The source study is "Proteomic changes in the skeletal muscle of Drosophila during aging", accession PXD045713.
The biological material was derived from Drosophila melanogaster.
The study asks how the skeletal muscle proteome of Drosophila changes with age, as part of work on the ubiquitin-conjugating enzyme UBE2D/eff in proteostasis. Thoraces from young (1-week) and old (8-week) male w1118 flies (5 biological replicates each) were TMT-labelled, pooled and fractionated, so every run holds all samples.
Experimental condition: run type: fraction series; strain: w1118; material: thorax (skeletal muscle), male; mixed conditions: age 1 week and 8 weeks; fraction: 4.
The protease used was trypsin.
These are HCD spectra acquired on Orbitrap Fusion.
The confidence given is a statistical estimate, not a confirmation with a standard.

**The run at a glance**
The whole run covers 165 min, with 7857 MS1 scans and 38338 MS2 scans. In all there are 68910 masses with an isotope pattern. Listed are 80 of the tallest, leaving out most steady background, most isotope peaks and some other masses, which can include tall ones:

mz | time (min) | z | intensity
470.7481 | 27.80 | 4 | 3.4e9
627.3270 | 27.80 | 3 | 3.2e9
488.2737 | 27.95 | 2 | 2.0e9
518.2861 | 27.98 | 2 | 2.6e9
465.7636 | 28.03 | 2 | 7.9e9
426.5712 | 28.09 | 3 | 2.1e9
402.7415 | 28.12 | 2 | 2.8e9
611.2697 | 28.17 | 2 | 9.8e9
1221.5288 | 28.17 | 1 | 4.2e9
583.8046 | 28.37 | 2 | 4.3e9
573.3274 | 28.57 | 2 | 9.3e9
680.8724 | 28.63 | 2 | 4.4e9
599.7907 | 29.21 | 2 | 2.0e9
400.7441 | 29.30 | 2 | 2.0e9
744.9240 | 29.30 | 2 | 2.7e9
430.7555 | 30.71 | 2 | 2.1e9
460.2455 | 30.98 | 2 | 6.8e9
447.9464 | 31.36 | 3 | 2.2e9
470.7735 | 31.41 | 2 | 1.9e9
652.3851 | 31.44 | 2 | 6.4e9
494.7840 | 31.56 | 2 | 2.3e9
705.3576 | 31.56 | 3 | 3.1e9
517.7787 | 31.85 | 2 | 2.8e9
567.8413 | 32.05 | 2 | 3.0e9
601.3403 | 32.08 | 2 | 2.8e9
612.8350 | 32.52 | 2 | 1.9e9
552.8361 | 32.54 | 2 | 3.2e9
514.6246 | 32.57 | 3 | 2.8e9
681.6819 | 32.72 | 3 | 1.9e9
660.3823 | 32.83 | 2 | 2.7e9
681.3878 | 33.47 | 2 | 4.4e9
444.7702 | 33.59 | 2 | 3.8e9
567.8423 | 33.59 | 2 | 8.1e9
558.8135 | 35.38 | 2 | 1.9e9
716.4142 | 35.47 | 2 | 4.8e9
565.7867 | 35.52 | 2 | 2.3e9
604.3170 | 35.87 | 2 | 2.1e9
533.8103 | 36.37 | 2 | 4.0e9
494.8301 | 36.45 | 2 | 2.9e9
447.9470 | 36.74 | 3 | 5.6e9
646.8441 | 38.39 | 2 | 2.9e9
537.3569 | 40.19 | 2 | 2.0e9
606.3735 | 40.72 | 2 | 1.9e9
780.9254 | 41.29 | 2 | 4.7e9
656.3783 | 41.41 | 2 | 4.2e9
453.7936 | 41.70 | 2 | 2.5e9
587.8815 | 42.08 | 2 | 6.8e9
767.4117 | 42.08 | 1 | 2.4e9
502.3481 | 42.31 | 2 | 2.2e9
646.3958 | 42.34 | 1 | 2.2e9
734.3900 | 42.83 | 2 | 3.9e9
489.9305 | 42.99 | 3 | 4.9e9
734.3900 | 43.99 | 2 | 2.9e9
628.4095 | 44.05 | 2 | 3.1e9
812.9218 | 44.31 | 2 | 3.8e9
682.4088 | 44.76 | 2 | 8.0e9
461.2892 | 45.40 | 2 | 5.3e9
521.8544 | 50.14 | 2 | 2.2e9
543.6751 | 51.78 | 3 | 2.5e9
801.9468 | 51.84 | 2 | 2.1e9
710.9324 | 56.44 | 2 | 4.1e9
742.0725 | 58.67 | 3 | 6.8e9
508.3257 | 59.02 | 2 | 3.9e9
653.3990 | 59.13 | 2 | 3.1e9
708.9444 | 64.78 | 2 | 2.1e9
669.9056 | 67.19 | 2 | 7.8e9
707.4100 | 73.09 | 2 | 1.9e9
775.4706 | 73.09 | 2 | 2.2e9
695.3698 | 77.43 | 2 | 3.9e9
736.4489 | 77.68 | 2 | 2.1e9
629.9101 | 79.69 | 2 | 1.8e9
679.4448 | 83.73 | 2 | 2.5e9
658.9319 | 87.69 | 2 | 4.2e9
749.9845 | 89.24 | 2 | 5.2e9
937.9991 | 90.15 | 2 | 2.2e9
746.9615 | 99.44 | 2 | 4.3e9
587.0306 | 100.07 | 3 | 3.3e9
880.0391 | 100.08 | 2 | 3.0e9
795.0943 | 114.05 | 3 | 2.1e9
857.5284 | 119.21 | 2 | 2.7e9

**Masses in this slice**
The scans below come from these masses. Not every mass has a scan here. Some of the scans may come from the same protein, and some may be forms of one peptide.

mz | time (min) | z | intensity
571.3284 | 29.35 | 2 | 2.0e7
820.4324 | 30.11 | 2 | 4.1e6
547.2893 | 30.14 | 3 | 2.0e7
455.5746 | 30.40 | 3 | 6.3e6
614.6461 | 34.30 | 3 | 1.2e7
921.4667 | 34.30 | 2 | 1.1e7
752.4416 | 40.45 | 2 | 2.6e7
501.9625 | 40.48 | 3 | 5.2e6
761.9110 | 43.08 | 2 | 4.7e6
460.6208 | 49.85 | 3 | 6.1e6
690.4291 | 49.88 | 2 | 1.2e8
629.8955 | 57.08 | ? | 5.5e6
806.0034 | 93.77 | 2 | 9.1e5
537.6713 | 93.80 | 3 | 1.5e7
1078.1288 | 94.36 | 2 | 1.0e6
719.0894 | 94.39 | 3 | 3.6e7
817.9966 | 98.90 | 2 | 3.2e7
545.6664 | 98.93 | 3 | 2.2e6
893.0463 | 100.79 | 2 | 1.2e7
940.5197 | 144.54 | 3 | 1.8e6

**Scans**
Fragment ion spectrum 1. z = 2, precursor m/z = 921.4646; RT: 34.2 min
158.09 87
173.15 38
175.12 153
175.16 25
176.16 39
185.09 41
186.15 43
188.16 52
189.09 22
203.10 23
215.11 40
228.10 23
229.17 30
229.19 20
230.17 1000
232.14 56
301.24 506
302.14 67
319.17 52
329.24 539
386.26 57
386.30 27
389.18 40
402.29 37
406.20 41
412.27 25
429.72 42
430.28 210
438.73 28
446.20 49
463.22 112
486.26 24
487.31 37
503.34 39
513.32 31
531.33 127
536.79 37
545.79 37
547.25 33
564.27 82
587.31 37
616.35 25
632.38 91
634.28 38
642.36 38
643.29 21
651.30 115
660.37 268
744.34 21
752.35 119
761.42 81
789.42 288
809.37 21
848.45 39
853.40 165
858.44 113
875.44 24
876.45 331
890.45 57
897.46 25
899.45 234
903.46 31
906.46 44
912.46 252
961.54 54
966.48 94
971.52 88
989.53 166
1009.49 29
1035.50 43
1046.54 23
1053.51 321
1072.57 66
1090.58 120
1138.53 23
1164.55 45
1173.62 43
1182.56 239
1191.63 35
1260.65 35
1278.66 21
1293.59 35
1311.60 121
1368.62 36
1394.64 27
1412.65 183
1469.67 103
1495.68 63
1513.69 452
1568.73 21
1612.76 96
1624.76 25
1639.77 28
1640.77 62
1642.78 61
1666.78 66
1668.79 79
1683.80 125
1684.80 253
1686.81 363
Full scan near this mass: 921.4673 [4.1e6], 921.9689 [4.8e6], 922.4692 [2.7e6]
Peak labels: y1 at 175.12 | y2 at 232.14 | y3 at 319.17 | y4 at 406.20 | y5 at 463.22 | y6 at 564.27 | y7 at 651.30 | y8 at 752.35 | y9 at 853.40 | y10 at 966.48 | y11 at 1053.51 | y12 at 1182.56 | y13 at 1311.60 | y14 at 1412.65 | y15 at 1513.69 | b1 at 329.24 | b2 at 430.28 | b3 at 531.33 | b4 at 660.37 | b5 at 789.42 | b6 at 876.45 | b7 at 989.53 | b8 at 1090.58 | b9 at 1191.63 | b10 at 1278.66 | y1-NH3 at 158.09 | y2-NH3 at 215.11 | y3-NH3 at 302.14 | y4-NH3 at 389.18 | y5-NH3 at 446.20 | y6-NH3 at 547.25 | y7-NH3 at 634.28 | y11-H2O at 1035.50 | y12-H2O at 1164.55 | y13-H2O at 1293.59 | y14-H2O at 1394.64 | y15-H2O at 1495.68 | b2-H2O at 412.27 | b3-H2O at 513.32 | b4-H2O at 642.36 | b6-H2O at 858.44 | b7-H2O at 971.52 | b8-H2O at 1072.57 | b9-H2O at 1173.62 | b10-H2O at 1260.65 | a1 at 301.24 | a2 at 402.29 | a3 at 503.34 | a4 at 632.38 | a5 at 761.42 | a6 at 848.45 | a7 at 961.54 | prec-H2O^2 at 912.46 | internal TT-H2O at 185.09 | internal TS at 189.09 | internal TT at 203.10 | intact tag at 230.17
ID: (tmt)-VTTEESLTTSTGSSGR
Est. probability: 99%

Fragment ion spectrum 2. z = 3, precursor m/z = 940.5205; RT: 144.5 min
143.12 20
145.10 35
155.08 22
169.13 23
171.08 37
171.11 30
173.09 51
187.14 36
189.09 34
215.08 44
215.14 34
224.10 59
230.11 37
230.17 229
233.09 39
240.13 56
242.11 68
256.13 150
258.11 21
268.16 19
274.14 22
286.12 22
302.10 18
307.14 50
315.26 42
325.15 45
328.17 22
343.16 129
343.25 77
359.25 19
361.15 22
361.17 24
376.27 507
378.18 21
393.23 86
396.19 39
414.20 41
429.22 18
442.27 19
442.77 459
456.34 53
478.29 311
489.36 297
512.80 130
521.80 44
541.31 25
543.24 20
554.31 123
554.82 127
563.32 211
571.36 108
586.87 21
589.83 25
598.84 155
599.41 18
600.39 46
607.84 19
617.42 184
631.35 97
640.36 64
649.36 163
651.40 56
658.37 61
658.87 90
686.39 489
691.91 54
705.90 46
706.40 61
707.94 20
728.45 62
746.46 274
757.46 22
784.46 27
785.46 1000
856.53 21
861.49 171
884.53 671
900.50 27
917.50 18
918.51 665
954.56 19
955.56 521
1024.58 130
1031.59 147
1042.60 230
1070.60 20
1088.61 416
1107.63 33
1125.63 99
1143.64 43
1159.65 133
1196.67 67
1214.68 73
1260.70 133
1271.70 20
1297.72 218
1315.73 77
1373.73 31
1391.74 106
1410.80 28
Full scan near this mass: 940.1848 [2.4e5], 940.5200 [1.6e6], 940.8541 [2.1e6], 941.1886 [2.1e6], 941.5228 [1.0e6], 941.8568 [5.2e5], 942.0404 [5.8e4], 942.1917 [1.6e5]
Peak labels: y1 at 376.27 | y2 at 489.36 | y3 at 617.42 | y4 at 746.46 | y5 at 861.49 | y6 at 918.51 | y7 at 1031.59 | y8 at 1088.61 | y9 at 1159.65 | y10 at 1260.70 | y11 at 1391.74 | b1 at 343.25 | b2 at 456.34 | b3 at 571.36 | b4 at 686.39 | b5 at 785.46 | b6 at 884.53 | b7 at 955.56 | b8 at 1042.60 | b9 at 1143.64 | b10 at 1214.68 | b11 at 1315.73 | y1-NH3 at 359.25 | y3-H2O at 599.41 | y3-NH3 at 600.39 | y4-H2O at 728.45 | y6-H2O at 900.50 | y8-H2O at 1070.60 | y11-H2O at 1373.73 | b8-H2O at 1024.58 | b9-H2O at 1125.63 | b10-H2O at 1196.67 | b11-H2O at 1297.72 | b12-H2O at 1410.80 | a1 at 315.26 | a5 at 757.46 | a6 at 856.53 | internal VA-CO at 143.12 | internal TA-CO at 145.10 | internal TA-H2O at 155.08 | internal ST-H2O at 171.08 | internal VA at 171.11 | internal TA at 173.09 | internal TI-CO at 187.14 | internal ST at 189.09 | internal MT-H2O at 215.08 | internal TI at 215.14 | internal TAG at 230.11 | internal MT at 233.09 | internal TAT-H2O at 256.13 | internal EQ at 258.11 | internal TAT at 274.14 | internal GDE at 302.10 | internal GLGD at 343.16 | internal MTAG at 361.15 | internal STAT at 361.17 | intact tag at 230.17
ID: (tmt)-ILDDVVASTATIMTAGLGDEQLK(tmt)
Est. probability: 99%

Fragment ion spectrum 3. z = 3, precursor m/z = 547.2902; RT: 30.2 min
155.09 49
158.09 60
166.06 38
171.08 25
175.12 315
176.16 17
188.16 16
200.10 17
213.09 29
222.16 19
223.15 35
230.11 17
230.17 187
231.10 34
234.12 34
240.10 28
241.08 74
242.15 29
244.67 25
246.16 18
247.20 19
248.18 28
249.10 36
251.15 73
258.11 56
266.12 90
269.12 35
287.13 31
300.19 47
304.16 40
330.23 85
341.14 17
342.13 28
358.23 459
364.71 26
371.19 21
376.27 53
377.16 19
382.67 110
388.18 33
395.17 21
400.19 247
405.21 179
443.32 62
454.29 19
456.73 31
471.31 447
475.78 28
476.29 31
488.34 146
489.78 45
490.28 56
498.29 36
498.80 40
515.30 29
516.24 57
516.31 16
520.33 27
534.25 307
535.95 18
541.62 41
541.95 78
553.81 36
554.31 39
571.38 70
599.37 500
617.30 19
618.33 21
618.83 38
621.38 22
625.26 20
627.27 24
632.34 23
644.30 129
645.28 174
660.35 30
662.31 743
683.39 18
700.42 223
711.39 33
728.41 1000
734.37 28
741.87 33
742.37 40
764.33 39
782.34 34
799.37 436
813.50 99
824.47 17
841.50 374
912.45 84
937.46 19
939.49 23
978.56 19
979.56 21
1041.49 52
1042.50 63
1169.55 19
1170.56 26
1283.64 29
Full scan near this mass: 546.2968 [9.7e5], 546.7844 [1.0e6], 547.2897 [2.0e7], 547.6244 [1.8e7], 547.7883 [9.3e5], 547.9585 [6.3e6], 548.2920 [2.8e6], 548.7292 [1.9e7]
Peak labels: y1 at 175.12 | y2 at 304.16 | y3 at 405.21 | y4 at 534.25 | y5 at 662.31 | y6 at 799.37 | y6^2 at 400.19 | y7 at 912.45 | y7^2 at 456.73 | y8 at 1041.49 | y9 at 1169.55 | b1 at 358.23 | b2 at 471.31 | b3 at 599.37 | b4 at 728.41 | b5 at 841.50 | b6 at 978.56 | b6^2 at 489.78 | b7^2 at 553.81 | b8^2 at 618.33 | y1-NH3 at 158.09 | y2-NH3 at 287.13 | y3-NH3 at 388.18 | y4-H2O at 516.24 | y5-H2O at 644.30 | y5-NH3 at 645.28 | y6-NH3 at 782.34 | b2-NH3 at 454.29 | b4-NH3 at 711.39 | b5-NH3 at 824.47 | a1 at 330.23 | a2 at 443.32 | a3 at 571.38 | a4 at 700.42 | a5 at 813.50 | prec-NH3^3 at 541.62 | internal ET-H2O at 213.09 | internal LH-CO at 223.15 | internal QE-CO at 230.11 | internal ET at 231.10 | internal QE-H2O at 240.10 | internal LQ at 242.15 | internal LH at 251.15 | internal QE at 258.11 | internal HQ at 266.12 | internal LQE at 371.19 | internal HQE-H2O at 377.16 | internal HQE at 395.17 | intact tag at 230.17 | b6^2+i at 490.28 | prec-NH3^3+i at 541.95 | b7^2+i at 554.31 | b6+i at 979.56 | y8+i at 1042.50 | y9+i at 1170.56
ID: (tmt)-QLQELHQETER
Est. probability: 99%

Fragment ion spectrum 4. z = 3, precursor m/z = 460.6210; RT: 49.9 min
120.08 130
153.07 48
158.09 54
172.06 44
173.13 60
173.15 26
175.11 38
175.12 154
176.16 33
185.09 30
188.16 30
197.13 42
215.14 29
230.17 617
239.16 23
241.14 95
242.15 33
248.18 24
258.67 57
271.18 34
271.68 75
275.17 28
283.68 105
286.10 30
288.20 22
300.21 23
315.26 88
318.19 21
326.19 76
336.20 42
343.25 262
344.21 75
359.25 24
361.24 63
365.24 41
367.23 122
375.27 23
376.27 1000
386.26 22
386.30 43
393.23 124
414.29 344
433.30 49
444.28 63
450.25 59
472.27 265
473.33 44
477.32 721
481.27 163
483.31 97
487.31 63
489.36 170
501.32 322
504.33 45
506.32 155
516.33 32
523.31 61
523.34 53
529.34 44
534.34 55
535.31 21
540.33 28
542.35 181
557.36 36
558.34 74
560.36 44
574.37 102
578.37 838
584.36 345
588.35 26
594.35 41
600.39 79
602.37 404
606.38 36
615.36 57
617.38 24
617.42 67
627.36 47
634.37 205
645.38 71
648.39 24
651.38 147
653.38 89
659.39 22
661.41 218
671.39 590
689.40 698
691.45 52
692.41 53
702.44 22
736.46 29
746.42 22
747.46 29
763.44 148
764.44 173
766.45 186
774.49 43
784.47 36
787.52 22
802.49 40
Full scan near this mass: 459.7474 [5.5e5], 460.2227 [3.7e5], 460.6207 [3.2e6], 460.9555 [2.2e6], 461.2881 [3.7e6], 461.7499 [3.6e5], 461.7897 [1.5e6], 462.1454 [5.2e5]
Peak labels: y1 at 376.27 | y2 at 477.32 | y2^2 at 239.16 | y3 at 578.37 | y4 at 691.45 | b1 at 343.25 | b2 at 414.29 | b3 at 501.32 | b4 at 602.37 | b5 at 689.40 | b6 at 802.49 | y1-NH3 at 359.25 | y3-H2O at 560.36 | b3-H2O at 483.31 | b4-H2O at 584.36 | b5-H2O at 671.39 | b6-H2O at 784.47 | a1 at 315.26 | a2 at 386.30 | a3 at 473.33 | a4 at 574.37 | a5 at 661.41 | a6 at 774.49 | internal LT-H2O at 197.13 | internal LT at 215.14 | intact tag at 230.17
ID: (tmt)-LASTSLTTK(tmt)
Est. probability: 50%
Not ruled out: (tmt)-LASTSITTK(tmt), 50%

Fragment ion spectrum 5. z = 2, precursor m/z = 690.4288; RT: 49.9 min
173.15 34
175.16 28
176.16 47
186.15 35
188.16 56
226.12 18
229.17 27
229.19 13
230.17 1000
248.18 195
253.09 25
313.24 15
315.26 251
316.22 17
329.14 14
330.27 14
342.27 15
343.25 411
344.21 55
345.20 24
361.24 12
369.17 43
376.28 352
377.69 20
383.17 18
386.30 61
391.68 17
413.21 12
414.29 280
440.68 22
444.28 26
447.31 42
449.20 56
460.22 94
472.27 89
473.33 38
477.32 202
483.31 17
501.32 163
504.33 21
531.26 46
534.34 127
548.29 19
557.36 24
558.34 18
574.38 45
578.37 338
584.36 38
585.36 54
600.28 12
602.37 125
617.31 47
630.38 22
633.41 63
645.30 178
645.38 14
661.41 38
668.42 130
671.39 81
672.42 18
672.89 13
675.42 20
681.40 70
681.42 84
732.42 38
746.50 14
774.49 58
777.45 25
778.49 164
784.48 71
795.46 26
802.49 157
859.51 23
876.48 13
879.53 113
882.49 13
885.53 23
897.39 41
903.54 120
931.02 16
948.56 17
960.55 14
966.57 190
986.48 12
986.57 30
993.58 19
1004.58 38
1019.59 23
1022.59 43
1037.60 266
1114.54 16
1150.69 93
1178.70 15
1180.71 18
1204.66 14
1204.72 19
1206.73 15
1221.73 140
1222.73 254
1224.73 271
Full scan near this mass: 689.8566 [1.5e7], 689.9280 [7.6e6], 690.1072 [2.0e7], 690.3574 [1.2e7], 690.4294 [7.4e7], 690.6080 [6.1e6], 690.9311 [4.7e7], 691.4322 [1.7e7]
Peak labels: y1 at 376.28 | y2 at 477.32 | y3 at 578.37 | y5 at 778.49 | y6 at 879.53 | y7 at 966.57 | y8 at 1037.60 | b1 at 343.25 | b2 at 414.29 | b3 at 501.32 | b4 at 602.37 | b6 at 802.49 | b7 at 903.54 | b8 at 1004.58 | y7-H2O at 948.56 | y8-H2O at 1019.59 | b3-H2O at 483.31 | b4-H2O at 584.36 | b5-H2O at 671.39 | b6-H2O at 784.48 | b7-H2O at 885.53 | b8-H2O at 986.57 | a1 at 315.26 | a2 at 386.30 | a3 at 473.33 | a4 at 574.38 | a6 at 774.49 | prec-H2O^2 at 681.42 | intact tag at 230.17
ID: (tmt)-LASTSLTTK(tmt)
Est. probability: 50%
Not ruled out: (tmt)-LASTSITTK(tmt), 50%

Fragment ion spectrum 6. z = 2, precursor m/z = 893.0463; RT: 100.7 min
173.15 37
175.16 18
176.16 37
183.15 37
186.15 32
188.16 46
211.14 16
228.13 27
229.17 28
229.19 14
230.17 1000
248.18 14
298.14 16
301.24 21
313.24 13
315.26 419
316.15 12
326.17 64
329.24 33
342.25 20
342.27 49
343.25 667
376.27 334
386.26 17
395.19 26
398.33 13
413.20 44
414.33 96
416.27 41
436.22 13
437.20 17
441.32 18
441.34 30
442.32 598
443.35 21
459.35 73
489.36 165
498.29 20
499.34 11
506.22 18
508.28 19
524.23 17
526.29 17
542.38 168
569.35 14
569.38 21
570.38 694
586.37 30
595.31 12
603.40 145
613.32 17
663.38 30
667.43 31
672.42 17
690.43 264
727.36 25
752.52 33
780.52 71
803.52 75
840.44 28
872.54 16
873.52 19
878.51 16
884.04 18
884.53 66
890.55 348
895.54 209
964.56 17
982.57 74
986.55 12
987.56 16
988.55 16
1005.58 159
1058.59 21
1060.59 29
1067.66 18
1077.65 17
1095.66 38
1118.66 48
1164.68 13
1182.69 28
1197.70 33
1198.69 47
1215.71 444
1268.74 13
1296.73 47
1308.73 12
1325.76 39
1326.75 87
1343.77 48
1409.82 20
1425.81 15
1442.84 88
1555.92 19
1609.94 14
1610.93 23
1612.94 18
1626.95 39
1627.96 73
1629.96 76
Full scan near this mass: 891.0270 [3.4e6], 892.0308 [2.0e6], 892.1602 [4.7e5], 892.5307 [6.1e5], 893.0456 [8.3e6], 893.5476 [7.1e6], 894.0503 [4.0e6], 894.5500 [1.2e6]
Peak labels: y1 at 376.27 | y2 at 489.36 | y3 at 603.40 | y4 at 690.43 | y5 at 803.52 | y6 at 890.55 | y7 at 1005.58 | y8 at 1118.66 | y9 at 1215.71 | y10 at 1343.77 | y11 at 1442.84 | b1 at 343.25 | b2 at 442.32 | b3 at 570.38 | b4 at 667.43 | b5 at 780.52 | b6 at 895.54 | b7 at 982.57 | b8 at 1095.66 | b9 at 1182.69 | b10 at 1296.73 | b11 at 1409.82 | y3-NH3 at 586.37 | y4-H2O at 672.42 | y6-H2O at 872.54 | y6-NH3 at 873.52 | y7-H2O at 987.56 | y7-NH3 at 988.55 | y9-H2O at 1197.70 | y9-NH3 at 1198.69 | y10-H2O at 1325.76 | y10-NH3 at 1326.75 | y10-H2O^2 at 663.38 | y11-NH3 at 1425.81 | b6-NH3 at 878.51 | b7-H2O at 964.56 | b8-H2O at 1077.65 | b9-H2O at 1164.68 | a1 at 315.26 | a2 at 414.33 | a3 at 542.38 | a5 at 752.52 | a8 at 1067.66 | a10 at 1268.74 | prec-H2O^2 at 884.04 | prec-NH3^2 at 884.53 | internal PI-CO at 183.15 | internal PI at 211.14 | internal VQ at 228.13 | internal IDS-H2O at 298.14 | internal IDS at 316.15 | internal PID at 326.17 | internal PIDS at 413.20 | internal PIDSL at 526.29 | internal PIDSLS at 613.32 | intact tag at 230.17
ID: (tmt)-IVQPIDSLSNLK(tmt)
Est. probability: 99%

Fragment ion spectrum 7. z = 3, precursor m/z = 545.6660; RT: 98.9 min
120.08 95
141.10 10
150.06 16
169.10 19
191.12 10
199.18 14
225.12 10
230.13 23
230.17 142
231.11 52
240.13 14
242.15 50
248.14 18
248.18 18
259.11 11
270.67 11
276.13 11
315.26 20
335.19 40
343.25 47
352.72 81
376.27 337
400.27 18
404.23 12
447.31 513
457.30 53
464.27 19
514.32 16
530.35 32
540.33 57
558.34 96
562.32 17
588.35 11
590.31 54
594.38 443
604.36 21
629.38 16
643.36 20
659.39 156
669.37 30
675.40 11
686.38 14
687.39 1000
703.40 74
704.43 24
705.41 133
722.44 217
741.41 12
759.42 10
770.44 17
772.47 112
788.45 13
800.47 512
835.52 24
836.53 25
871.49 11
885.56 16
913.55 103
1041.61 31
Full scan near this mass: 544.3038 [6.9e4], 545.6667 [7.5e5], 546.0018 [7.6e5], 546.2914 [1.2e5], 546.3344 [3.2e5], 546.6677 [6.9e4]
Peak labels: y1 at 376.27 | y2 at 447.31 | y3 at 594.38 | y4 at 722.44 | y5 at 835.52 | b1 at 343.25 | b2 at 400.27 | b3 at 457.30 | b4 at 558.34 | b5 at 687.39 | b6 at 800.47 | b7 at 913.55 | b8 at 1041.61 | y4-H2O at 704.43 | y4-NH3 at 705.41 | b4-H2O at 540.33 | b5-H2O at 669.37 | a1 at 315.26 | a4 at 530.35 | a5 at 659.39 | a6 at 772.47 | a7 at 885.56 | internal IQ at 242.15 | internal QF-CO at 248.14 | internal QF at 276.13 | imm(F) at 120.08 | intact tag at 230.17 | y5+i at 836.53
ID: (tmt)-LGGTEIIQFAK(tmt)
Est. probability: 99%

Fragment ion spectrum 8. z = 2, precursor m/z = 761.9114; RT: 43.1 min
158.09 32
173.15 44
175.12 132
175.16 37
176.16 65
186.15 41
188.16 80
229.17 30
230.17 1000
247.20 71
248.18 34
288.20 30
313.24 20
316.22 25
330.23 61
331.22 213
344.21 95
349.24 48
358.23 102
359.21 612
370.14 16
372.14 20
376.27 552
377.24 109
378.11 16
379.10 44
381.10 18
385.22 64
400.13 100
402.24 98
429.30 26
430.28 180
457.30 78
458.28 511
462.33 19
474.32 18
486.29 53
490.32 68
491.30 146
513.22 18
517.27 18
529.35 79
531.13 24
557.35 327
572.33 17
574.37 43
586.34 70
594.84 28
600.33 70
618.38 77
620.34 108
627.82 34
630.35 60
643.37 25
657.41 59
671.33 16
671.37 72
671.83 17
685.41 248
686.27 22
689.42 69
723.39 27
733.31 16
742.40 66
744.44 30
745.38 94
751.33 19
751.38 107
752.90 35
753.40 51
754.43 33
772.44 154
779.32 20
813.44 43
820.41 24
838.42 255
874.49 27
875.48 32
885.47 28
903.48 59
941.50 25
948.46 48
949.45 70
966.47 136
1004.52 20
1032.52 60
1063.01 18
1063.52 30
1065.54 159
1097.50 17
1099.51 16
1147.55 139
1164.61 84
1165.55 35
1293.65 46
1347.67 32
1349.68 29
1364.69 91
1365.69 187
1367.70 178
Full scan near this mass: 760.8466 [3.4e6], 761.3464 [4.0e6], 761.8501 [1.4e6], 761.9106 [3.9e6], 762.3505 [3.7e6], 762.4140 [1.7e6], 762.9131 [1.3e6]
Peak labels: y1 at 376.27 | y2 at 491.30 | y3 at 620.34 | y4 at 751.38 | y5 at 838.42 | y6 at 966.47 | y7 at 1065.54 | y8 at 1164.61 | b1 at 359.21 | b2 at 458.28 | b3 at 557.35 | b4 at 685.41 | b5 at 772.44 | b6 at 903.48 | b7 at 1032.52 | b8 at 1147.55 | y5-H2O at 820.41 | y6-H2O at 948.46 | y6-NH3 at 949.45 | b5-H2O at 754.43 | b6-H2O at 885.47 | a1 at 331.22 | a2 at 430.28 | a3 at 529.35 | a4 at 657.41 | a5 at 744.44 | a6 at 875.48 | a7 at 1004.52 | prec-H2O^2 at 752.90 | prec-NH3^2 at 753.40 | intact tag at 230.17
ID: (tmt)-EVVQSMEDK(tmt)
Est. probability: 99%

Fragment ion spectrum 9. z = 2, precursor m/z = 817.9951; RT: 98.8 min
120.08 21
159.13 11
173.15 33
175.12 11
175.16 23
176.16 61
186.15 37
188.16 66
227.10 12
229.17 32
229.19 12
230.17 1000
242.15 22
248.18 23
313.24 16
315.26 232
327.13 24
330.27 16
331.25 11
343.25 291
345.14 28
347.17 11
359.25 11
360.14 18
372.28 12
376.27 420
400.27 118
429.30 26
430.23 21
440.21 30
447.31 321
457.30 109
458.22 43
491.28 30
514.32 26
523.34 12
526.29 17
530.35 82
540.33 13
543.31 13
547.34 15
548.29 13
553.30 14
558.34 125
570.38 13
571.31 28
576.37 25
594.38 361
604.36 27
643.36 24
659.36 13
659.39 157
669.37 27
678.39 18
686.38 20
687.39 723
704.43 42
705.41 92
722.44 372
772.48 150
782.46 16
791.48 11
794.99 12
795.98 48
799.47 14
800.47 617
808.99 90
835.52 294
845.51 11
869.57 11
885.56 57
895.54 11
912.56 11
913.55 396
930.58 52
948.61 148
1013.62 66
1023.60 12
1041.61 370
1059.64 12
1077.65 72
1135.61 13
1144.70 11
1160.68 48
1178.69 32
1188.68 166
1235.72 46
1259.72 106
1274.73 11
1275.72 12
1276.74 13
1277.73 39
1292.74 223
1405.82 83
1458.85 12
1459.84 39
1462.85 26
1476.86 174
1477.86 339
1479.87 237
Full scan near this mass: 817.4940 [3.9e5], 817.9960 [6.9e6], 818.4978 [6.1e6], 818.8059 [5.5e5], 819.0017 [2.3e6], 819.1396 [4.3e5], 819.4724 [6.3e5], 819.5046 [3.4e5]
Same neutral mass as scan 7, in a different charge state and at about the same time. Recurring here: scan 7's b6, b7, b8, y1, y2, y3, y4 and y5.
Peak labels: y1 at 376.27 | y2 at 447.31 | y3 at 594.38 | y4 at 722.44 | y5 at 835.52 | y6 at 948.61 | y7 at 1077.65 | y8 at 1178.69 | y9 at 1235.72 | y10 at 1292.74 | b1 at 343.25 | b2 at 400.27 | b3 at 457.30 | b4 at 558.34 | b5 at 687.39 | b6 at 800.47 | b7 at 913.55 | b8 at 1041.61 | b9 at 1188.68 | b10 at 1259.72 | y1-NH3 at 359.25 | y3-H2O at 576.37 | y4-H2O at 704.43 | y4-NH3 at 705.41 | y7-H2O at 1059.64 | y8-H2O at 1160.68 | y10-H2O at 1274.73 | y10-NH3 at 1275.72 | b4-H2O at 540.33 | b5-H2O at 669.37 | b6-H2O at 782.46 | b7-H2O at 895.54 | b8-H2O at 1023.60 | a1 at 315.26 | a2 at 372.28 | a3 at 429.30 | a4 at 530.35 | a5 at 659.39 | a6 at 772.48 | a7 at 885.56 | a8 at 1013.62 | prec-H2O^2 at 808.99 | internal IQ at 242.15 | internal GGTE at 345.14 | internal QFA at 347.17 | imm(F) at 120.08 | intact tag at 230.17
ID: (tmt)-LGGTEIIQFAK(tmt)
Est. probability: 99%

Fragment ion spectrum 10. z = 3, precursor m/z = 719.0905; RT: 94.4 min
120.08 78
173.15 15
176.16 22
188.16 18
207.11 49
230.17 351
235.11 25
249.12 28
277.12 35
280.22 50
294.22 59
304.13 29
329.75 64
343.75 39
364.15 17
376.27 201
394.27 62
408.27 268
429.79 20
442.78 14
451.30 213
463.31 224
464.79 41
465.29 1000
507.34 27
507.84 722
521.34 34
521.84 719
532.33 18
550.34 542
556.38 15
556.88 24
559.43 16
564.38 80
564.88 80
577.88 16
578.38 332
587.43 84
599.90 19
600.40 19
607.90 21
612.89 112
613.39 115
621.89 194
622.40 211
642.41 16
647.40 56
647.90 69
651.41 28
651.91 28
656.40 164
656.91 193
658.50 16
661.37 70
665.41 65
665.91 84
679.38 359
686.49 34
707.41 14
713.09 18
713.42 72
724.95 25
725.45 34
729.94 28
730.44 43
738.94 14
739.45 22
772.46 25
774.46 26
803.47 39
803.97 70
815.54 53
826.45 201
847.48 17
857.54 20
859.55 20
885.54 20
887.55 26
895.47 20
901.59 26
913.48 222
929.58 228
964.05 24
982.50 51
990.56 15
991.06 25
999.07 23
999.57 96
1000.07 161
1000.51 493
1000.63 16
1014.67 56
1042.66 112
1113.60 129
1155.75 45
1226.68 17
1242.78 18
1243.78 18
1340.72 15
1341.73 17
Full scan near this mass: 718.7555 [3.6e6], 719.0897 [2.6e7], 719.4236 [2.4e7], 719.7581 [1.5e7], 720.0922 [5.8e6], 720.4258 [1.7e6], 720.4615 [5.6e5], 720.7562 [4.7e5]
Peak labels: y1 at 376.27 | y2 at 463.31 | y3 at 550.34 | y4 at 679.38 | y5 at 826.45 | y6 at 913.48 | y7 at 1000.51 | y8 at 1113.60 | y9 at 1226.68 | y10 at 1340.72 | b1 at 587.43 | b1^2 at 294.22 | b2 at 686.49 | b2^2 at 343.75 | b3 at 815.54 | b3^2 at 408.27 | b4 at 929.58 | b4^2 at 465.29 | b5 at 1042.66 | b5^2 at 521.84 | b6 at 1155.75 | b6^2 at 578.38 | b7 at 1242.78 | b7^2 at 621.89 | b8^2 at 665.41 | b9^2 at 738.94 | b10^2 at 803.47 | y3-H2O at 532.33 | y4-H2O at 661.37 | y6-H2O at 895.47 | y7-H2O at 982.50 | b7-H2O^2 at 612.89 | b8-H2O^2 at 656.40 | b9-H2O^2 at 729.94 | a1 at 559.43 | a2 at 658.50 | a4 at 901.59 | a5 at 1014.67 | prec-H2O^3 at 713.09 | prec-NH3^3 at 713.42 | internal SF-CO at 207.11 | internal SF at 235.11 | internal FE-CO at 249.12 | internal FE at 277.12 | internal SFE at 364.15 | imm(F) at 120.08 | intact tag at 230.17 | b7-H2O^2+i at 613.39 | b7^2+i at 622.40 | b8-H2O^2+i at 656.91 | b8^2+i at 665.91 | b9-H2O^2+i at 730.44 | b9^2+i at 739.45 | b10^2+i at 803.97 | b7+i at 1243.78 | y10+i at 1341.73
ID: (tmt)-K(tmt)VENIISSFESSK(tmt)
Est. probability: 99%

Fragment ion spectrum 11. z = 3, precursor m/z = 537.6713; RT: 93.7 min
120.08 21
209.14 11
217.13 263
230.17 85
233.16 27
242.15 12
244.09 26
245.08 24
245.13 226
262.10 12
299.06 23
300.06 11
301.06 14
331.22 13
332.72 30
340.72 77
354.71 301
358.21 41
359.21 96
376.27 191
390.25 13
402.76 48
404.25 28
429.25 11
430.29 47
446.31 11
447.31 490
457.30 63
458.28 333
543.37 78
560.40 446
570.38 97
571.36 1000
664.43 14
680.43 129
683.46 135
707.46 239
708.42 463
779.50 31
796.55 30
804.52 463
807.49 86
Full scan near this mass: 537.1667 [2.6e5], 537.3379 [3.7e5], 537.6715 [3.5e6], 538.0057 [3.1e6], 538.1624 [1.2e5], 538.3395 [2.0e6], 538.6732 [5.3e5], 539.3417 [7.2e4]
Peak labels: y1 at 376.27 | y2 at 447.31 | y3 at 560.40 | y4 at 707.46 | y5 at 804.52 | y5^2 at 402.76 | b1 at 359.21 | b2 at 458.28 | b3 at 571.36 | b4 at 708.42 | b4^2 at 354.71 | b5 at 807.49 | b5^2 at 404.25 | a1 at 331.22 | a2 at 430.29 | a3 at 543.37 | a4 at 680.43 | a5 at 779.50 | internal PF-CO at 217.13 | internal PF at 245.13 | internal PFI at 358.21 | internal PFIA at 429.25 | imm(F) at 120.08 | intact tag at 230.17
ID: (tmt)-EVIHVPFIAK(tmt)
Est. probability: 99%

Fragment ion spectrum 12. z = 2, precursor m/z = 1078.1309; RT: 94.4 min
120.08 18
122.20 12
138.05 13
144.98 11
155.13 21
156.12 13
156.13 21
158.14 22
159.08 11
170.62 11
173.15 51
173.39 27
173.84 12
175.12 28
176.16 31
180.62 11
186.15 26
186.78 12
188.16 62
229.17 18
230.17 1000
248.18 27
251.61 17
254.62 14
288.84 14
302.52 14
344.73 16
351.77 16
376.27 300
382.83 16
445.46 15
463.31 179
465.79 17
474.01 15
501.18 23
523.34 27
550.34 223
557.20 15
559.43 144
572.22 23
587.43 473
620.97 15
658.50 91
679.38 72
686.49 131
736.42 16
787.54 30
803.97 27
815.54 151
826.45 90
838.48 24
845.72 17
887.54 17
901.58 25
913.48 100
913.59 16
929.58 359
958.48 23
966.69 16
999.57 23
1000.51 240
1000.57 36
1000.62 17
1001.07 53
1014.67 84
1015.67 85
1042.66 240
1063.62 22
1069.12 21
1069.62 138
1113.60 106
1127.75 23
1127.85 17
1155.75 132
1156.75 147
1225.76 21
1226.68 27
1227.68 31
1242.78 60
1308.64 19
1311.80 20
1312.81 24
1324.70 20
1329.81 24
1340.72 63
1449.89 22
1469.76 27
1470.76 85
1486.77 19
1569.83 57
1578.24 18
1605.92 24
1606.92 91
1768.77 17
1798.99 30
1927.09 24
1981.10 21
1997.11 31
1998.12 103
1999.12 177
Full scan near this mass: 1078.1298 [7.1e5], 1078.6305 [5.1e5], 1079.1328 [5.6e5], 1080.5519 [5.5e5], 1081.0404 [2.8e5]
Same neutral mass as scan 10, at another charge and at about the same time. Shared peaks include scan 10's y3, y4, y5, y6, y7, y8, y9 and y10.
Peak labels: y1 at 376.27 | y2 at 463.31 | y3 at 550.34 | y4 at 679.38 | y5 at 826.45 | y6 at 913.48 | y7 at 1000.51 | y8 at 1113.60 | y9 at 1226.68 | y10 at 1340.72 | y11 at 1469.76 | b1 at 587.43 | b2 at 686.49 | b3 at 815.54 | b4 at 929.58 | b5 at 1042.66 | b6 at 1155.75 | b7 at 1242.78 | b8 at 1329.81 | b10 at 1605.92 | b8-H2O at 1311.80 | a1 at 559.43 | a2 at 658.50 | a3 at 787.54 | a4 at 901.58 | a5 at 1014.67 | a6 at 1127.75 | prec-H2O^2 at 1069.12 | prec-NH3^2 at 1069.62 | imm(F) at 120.08 | intact tag at 230.17 | a5+i at 1015.67 | b6+i at 1156.75 | y9+i at 1227.68 | b8-H2O+i at 1312.81
ID: (tmt)-K(tmt)VENIISSFESSK(tmt)
Est. probability: 99%

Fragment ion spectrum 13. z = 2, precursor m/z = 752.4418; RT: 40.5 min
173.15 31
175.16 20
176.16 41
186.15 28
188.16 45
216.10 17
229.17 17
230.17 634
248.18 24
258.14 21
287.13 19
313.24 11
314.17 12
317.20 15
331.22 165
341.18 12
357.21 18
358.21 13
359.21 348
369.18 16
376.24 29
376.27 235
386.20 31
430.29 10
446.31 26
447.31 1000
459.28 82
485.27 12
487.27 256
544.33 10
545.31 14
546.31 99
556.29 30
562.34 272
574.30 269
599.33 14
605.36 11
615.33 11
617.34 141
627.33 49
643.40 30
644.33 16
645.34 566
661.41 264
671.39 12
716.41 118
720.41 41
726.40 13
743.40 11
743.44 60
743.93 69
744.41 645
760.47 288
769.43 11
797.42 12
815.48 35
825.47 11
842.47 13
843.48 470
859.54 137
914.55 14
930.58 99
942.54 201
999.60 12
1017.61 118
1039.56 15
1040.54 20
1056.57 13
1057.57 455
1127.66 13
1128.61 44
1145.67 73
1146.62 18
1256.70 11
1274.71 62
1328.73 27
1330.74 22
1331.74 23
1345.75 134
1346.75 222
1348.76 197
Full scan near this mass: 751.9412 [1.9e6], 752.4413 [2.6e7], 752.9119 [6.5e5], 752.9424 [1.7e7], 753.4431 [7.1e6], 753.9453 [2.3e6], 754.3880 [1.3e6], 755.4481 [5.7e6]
Peak labels: y1 at 376.27 | y2 at 447.31 | y3 at 562.34 | y4 at 661.41 | y5 at 760.47 | y6 at 859.54 | y7 at 930.58 | y8 at 1017.61 | y9 at 1145.67 | b1 at 359.21 | b2 at 487.27 | b3 at 574.30 | b4 at 645.34 | b5 at 744.41 | b6 at 843.48 | b7 at 942.54 | b8 at 1057.57 | b9 at 1128.61 | y2-NH3 at 430.29 | y3-H2O at 544.33 | y3-NH3 at 545.31 | y4-H2O at 643.40 | y8-H2O at 999.60 | y9-H2O at 1127.66 | b3-H2O at 556.29 | b4-H2O at 627.33 | b5-H2O at 726.40 | b6-H2O at 825.47 | b8-H2O at 1039.56 | b8-NH3 at 1040.54 | a1 at 331.22 | a2 at 459.28 | a3 at 546.31 | a4 at 617.34 | a5 at 716.41 | a6 at 815.48 | a7 at 914.55 | prec-H2O^2 at 743.44 | prec-NH3^2 at 743.93 | internal QS at 216.10 | internal SAV at 258.14 | internal QSA at 287.13 | internal VVD at 314.17 | internal SAVV at 357.21 | internal QSAV at 386.20 | intact tag at 230.17
ID: (tmt)-EQSAVVVDAK(tmt)
Est. probability: 99%

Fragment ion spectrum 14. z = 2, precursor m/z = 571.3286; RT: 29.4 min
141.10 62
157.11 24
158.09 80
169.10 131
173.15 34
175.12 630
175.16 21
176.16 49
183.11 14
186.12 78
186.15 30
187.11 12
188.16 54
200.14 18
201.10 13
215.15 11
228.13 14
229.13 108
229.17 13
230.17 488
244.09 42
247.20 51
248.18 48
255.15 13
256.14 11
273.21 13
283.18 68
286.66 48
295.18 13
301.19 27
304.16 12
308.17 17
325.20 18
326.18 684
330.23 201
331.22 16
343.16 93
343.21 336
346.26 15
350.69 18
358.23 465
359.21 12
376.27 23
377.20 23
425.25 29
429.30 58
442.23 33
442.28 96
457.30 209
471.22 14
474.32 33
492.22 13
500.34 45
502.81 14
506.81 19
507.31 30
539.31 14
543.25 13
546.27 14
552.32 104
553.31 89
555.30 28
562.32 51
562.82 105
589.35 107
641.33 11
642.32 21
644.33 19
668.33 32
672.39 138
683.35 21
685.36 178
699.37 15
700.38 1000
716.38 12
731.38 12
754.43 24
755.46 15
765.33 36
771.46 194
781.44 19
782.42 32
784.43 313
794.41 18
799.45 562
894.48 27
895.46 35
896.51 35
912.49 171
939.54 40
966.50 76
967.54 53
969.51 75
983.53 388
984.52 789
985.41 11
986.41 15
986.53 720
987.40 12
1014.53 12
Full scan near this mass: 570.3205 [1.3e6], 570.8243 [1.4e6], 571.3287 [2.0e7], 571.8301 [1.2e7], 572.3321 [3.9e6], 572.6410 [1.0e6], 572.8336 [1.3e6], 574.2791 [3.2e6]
Peak labels: y1 at 175.12 | y3 at 343.21 | y4 at 442.28 | y6 at 685.36 | y7 at 784.43 | b1 at 358.23 | b2 at 457.30 | b4 at 700.38 | b5 at 799.45 | b6 at 896.51 | b7 at 967.54 | y1-H2O at 157.11 | y1-NH3 at 158.09 | y2-NH3 at 229.13 | y3-H2O at 325.20 | y3-NH3 at 326.18 | y4-NH3 at 425.25 | y5-NH3 at 553.31 | y6-NH3 at 668.33 | b3-NH3 at 555.30 | b4-NH3 at 683.35 | b5-H2O at 781.44 | b5-NH3 at 782.42 | a1 at 330.23 | a2 at 429.30 | a4 at 672.39 | a5 at 771.46 | a7 at 939.54 | prec-H2O^2 at 562.32 | prec-NH3^2 at 562.82 | internal PA-CO at 141.10 | internal PA at 169.10 | internal QV-CO at 200.14 | internal QV at 228.13 | internal DQ at 244.09 | internal VDQ at 343.16 | internal VDQV at 442.23 | intact tag at 230.17
ID: (tmt)-QVDQVPAR
Est. probability: 85%

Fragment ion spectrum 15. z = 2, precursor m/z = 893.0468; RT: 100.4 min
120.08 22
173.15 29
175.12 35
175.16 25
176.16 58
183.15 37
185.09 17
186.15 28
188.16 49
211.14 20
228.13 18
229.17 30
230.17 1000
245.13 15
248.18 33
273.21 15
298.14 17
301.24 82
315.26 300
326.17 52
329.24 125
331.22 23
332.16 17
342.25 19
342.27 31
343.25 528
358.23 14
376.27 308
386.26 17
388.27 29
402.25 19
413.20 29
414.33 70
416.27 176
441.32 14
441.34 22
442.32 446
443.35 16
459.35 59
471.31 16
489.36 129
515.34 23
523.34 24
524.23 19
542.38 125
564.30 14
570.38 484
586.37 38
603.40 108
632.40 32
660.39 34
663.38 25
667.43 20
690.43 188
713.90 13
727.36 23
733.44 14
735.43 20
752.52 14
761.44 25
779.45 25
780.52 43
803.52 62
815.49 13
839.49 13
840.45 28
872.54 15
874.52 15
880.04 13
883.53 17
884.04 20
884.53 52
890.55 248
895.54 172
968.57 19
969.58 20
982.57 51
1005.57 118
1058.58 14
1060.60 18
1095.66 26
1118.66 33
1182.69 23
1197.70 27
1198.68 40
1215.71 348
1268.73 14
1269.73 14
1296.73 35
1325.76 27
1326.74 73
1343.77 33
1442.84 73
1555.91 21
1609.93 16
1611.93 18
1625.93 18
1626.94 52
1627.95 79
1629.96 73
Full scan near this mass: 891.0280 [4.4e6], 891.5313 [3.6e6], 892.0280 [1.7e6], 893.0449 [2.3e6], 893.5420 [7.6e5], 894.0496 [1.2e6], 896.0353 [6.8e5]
The same precursor as scan 6 and at about the same time. Shared peaks include that scan's y4, y5, y6, y7, y8, y9, y10 and y11.
Peak labels: y1 at 376.27 | y2 at 489.36 | y3 at 603.40 | y4 at 690.43 | y5 at 803.52 | y6 at 890.55 | y7 at 1005.57 | y8 at 1118.66 | y9 at 1215.71 | y10 at 1343.77 | y11 at 1442.84 | b1 at 343.25 | b2 at 442.32 | b3 at 570.38 | b4 at 667.43 | b5 at 780.52 | b6 at 895.54 | b7 at 982.57 | b8 at 1095.66 | b9 at 1182.69 | b10 at 1296.73 | y3-NH3 at 586.37 | y6-H2O at 872.54 | y9-H2O at 1197.70 | y9-NH3 at 1198.68 | y10-H2O at 1325.76 | y10-NH3 at 1326.74 | y10-H2O^2 at 663.38 | a1 at 315.26 | a2 at 414.33 | a3 at 542.38 | a5 at 752.52 | prec-H2O^2 at 884.04 | prec-NH3^2 at 884.53 | internal PI-CO at 183.15 | internal PI at 211.14 | internal VQ at 228.13 | internal PID at 326.17 | internal PIDS at 413.20 | intact tag at 230.17
ID: (tmt)-IVQPIDSLSNLK(tmt)
Est. probability: 99%

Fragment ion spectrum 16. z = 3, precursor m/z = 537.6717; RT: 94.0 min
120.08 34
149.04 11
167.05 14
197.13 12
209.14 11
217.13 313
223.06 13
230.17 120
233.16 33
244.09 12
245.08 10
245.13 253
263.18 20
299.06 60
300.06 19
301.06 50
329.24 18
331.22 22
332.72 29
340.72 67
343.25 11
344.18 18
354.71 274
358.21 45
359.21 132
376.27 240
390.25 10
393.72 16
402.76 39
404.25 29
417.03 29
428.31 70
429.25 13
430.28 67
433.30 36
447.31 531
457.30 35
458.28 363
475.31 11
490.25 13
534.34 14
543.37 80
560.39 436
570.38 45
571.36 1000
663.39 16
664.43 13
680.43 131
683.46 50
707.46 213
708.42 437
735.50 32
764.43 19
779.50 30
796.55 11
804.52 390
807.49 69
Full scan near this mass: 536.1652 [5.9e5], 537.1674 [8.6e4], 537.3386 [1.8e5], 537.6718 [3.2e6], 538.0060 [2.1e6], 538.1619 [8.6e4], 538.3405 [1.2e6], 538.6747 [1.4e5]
Same precursor as scan 11 and at about the same time. Shared peaks include scan 11's b5, b5^2, y1, y2, y3, y4, y5 and y5^2.
Peak labels: y1 at 376.27 | y2 at 447.31 | y3 at 560.39 | y4 at 707.46 | y5 at 804.52 | y5^2 at 402.76 | b1 at 359.21 | b2 at 458.28 | b3 at 571.36 | b4 at 708.42 | b4^2 at 354.71 | b5 at 807.49 | b5^2 at 404.25 | a1 at 331.22 | a2 at 430.28 | a3 at 543.37 | a4 at 680.43 | a5 at 779.50 | internal VP at 197.13 | internal PF-CO at 217.13 | internal PF at 245.13 | internal PFI at 358.21 | internal PFIA at 429.25 | imm(F) at 120.08 | intact tag at 230.17
ID: (tmt)-EVIHVPFIAK(tmt)
Est. probability: 99%

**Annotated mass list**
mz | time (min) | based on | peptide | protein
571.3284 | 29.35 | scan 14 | (tmt)-QVDQVPAR | Ank2
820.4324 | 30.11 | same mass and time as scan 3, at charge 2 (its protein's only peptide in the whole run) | (tmt)-QLQELHQETER | Rel (rests on one peptide)
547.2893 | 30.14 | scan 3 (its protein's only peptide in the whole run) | (tmt)-QLQELHQETER | Rel (rests on one peptide)
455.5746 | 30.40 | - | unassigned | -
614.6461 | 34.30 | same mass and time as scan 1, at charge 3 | (tmt)-VTTEESLTTSTGSSGR | Ank2
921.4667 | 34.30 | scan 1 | (tmt)-VTTEESLTTSTGSSGR | Ank2
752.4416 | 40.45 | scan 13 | (tmt)-EQSAVVVDAK(tmt) | Ank2
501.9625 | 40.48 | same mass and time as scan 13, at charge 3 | (tmt)-EQSAVVVDAK(tmt) | Ank2
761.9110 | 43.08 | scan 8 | (tmt)-EVVQSMEDK(tmt) | Ank2
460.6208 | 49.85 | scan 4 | (tmt)-LASTSLTTK(tmt) (I or L uncertain) | Ank2
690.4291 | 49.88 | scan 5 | (tmt)-LASTSLTTK(tmt) (I or L uncertain) | Ank2
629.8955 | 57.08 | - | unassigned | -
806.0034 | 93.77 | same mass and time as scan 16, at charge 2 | (tmt)-EVIHVPFIAK(tmt) | Ank2
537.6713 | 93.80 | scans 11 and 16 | (tmt)-EVIHVPFIAK(tmt) | Ank2
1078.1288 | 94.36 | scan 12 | (tmt)-K(tmt)VENIISSFESSK(tmt) | Ank2
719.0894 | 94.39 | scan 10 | (tmt)-K(tmt)VENIISSFESSK(tmt) | Ank2
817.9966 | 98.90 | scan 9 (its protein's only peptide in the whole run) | (tmt)-LGGTEIIQFAK(tmt) | Dpm1 (rests on one peptide)
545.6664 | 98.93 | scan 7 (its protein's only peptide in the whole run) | (tmt)-LGGTEIIQFAK(tmt) | Dpm1 (rests on one peptide)
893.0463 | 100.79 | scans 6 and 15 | (tmt)-IVQPIDSLSNLK(tmt) | Ank2
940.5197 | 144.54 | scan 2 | (tmt)-ILDDVVASTATIMTAGLGDEQLK(tmt) | Ank2

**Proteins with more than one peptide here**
- Scans 1, 2, 4, 5, 6, 8, 10, 11, 12, 13, 14, 15 and 16: 9 peptides of Ankyrin 2, isoform U (Ank2, M9MRX4). These scans cover residues 1249-1258, 1774-1786, 1962-1984, 2486-2495, 2556-2564, 2672-2679, 3256-3264, 3268-3279 and 12184-12199 of its 13559 residues.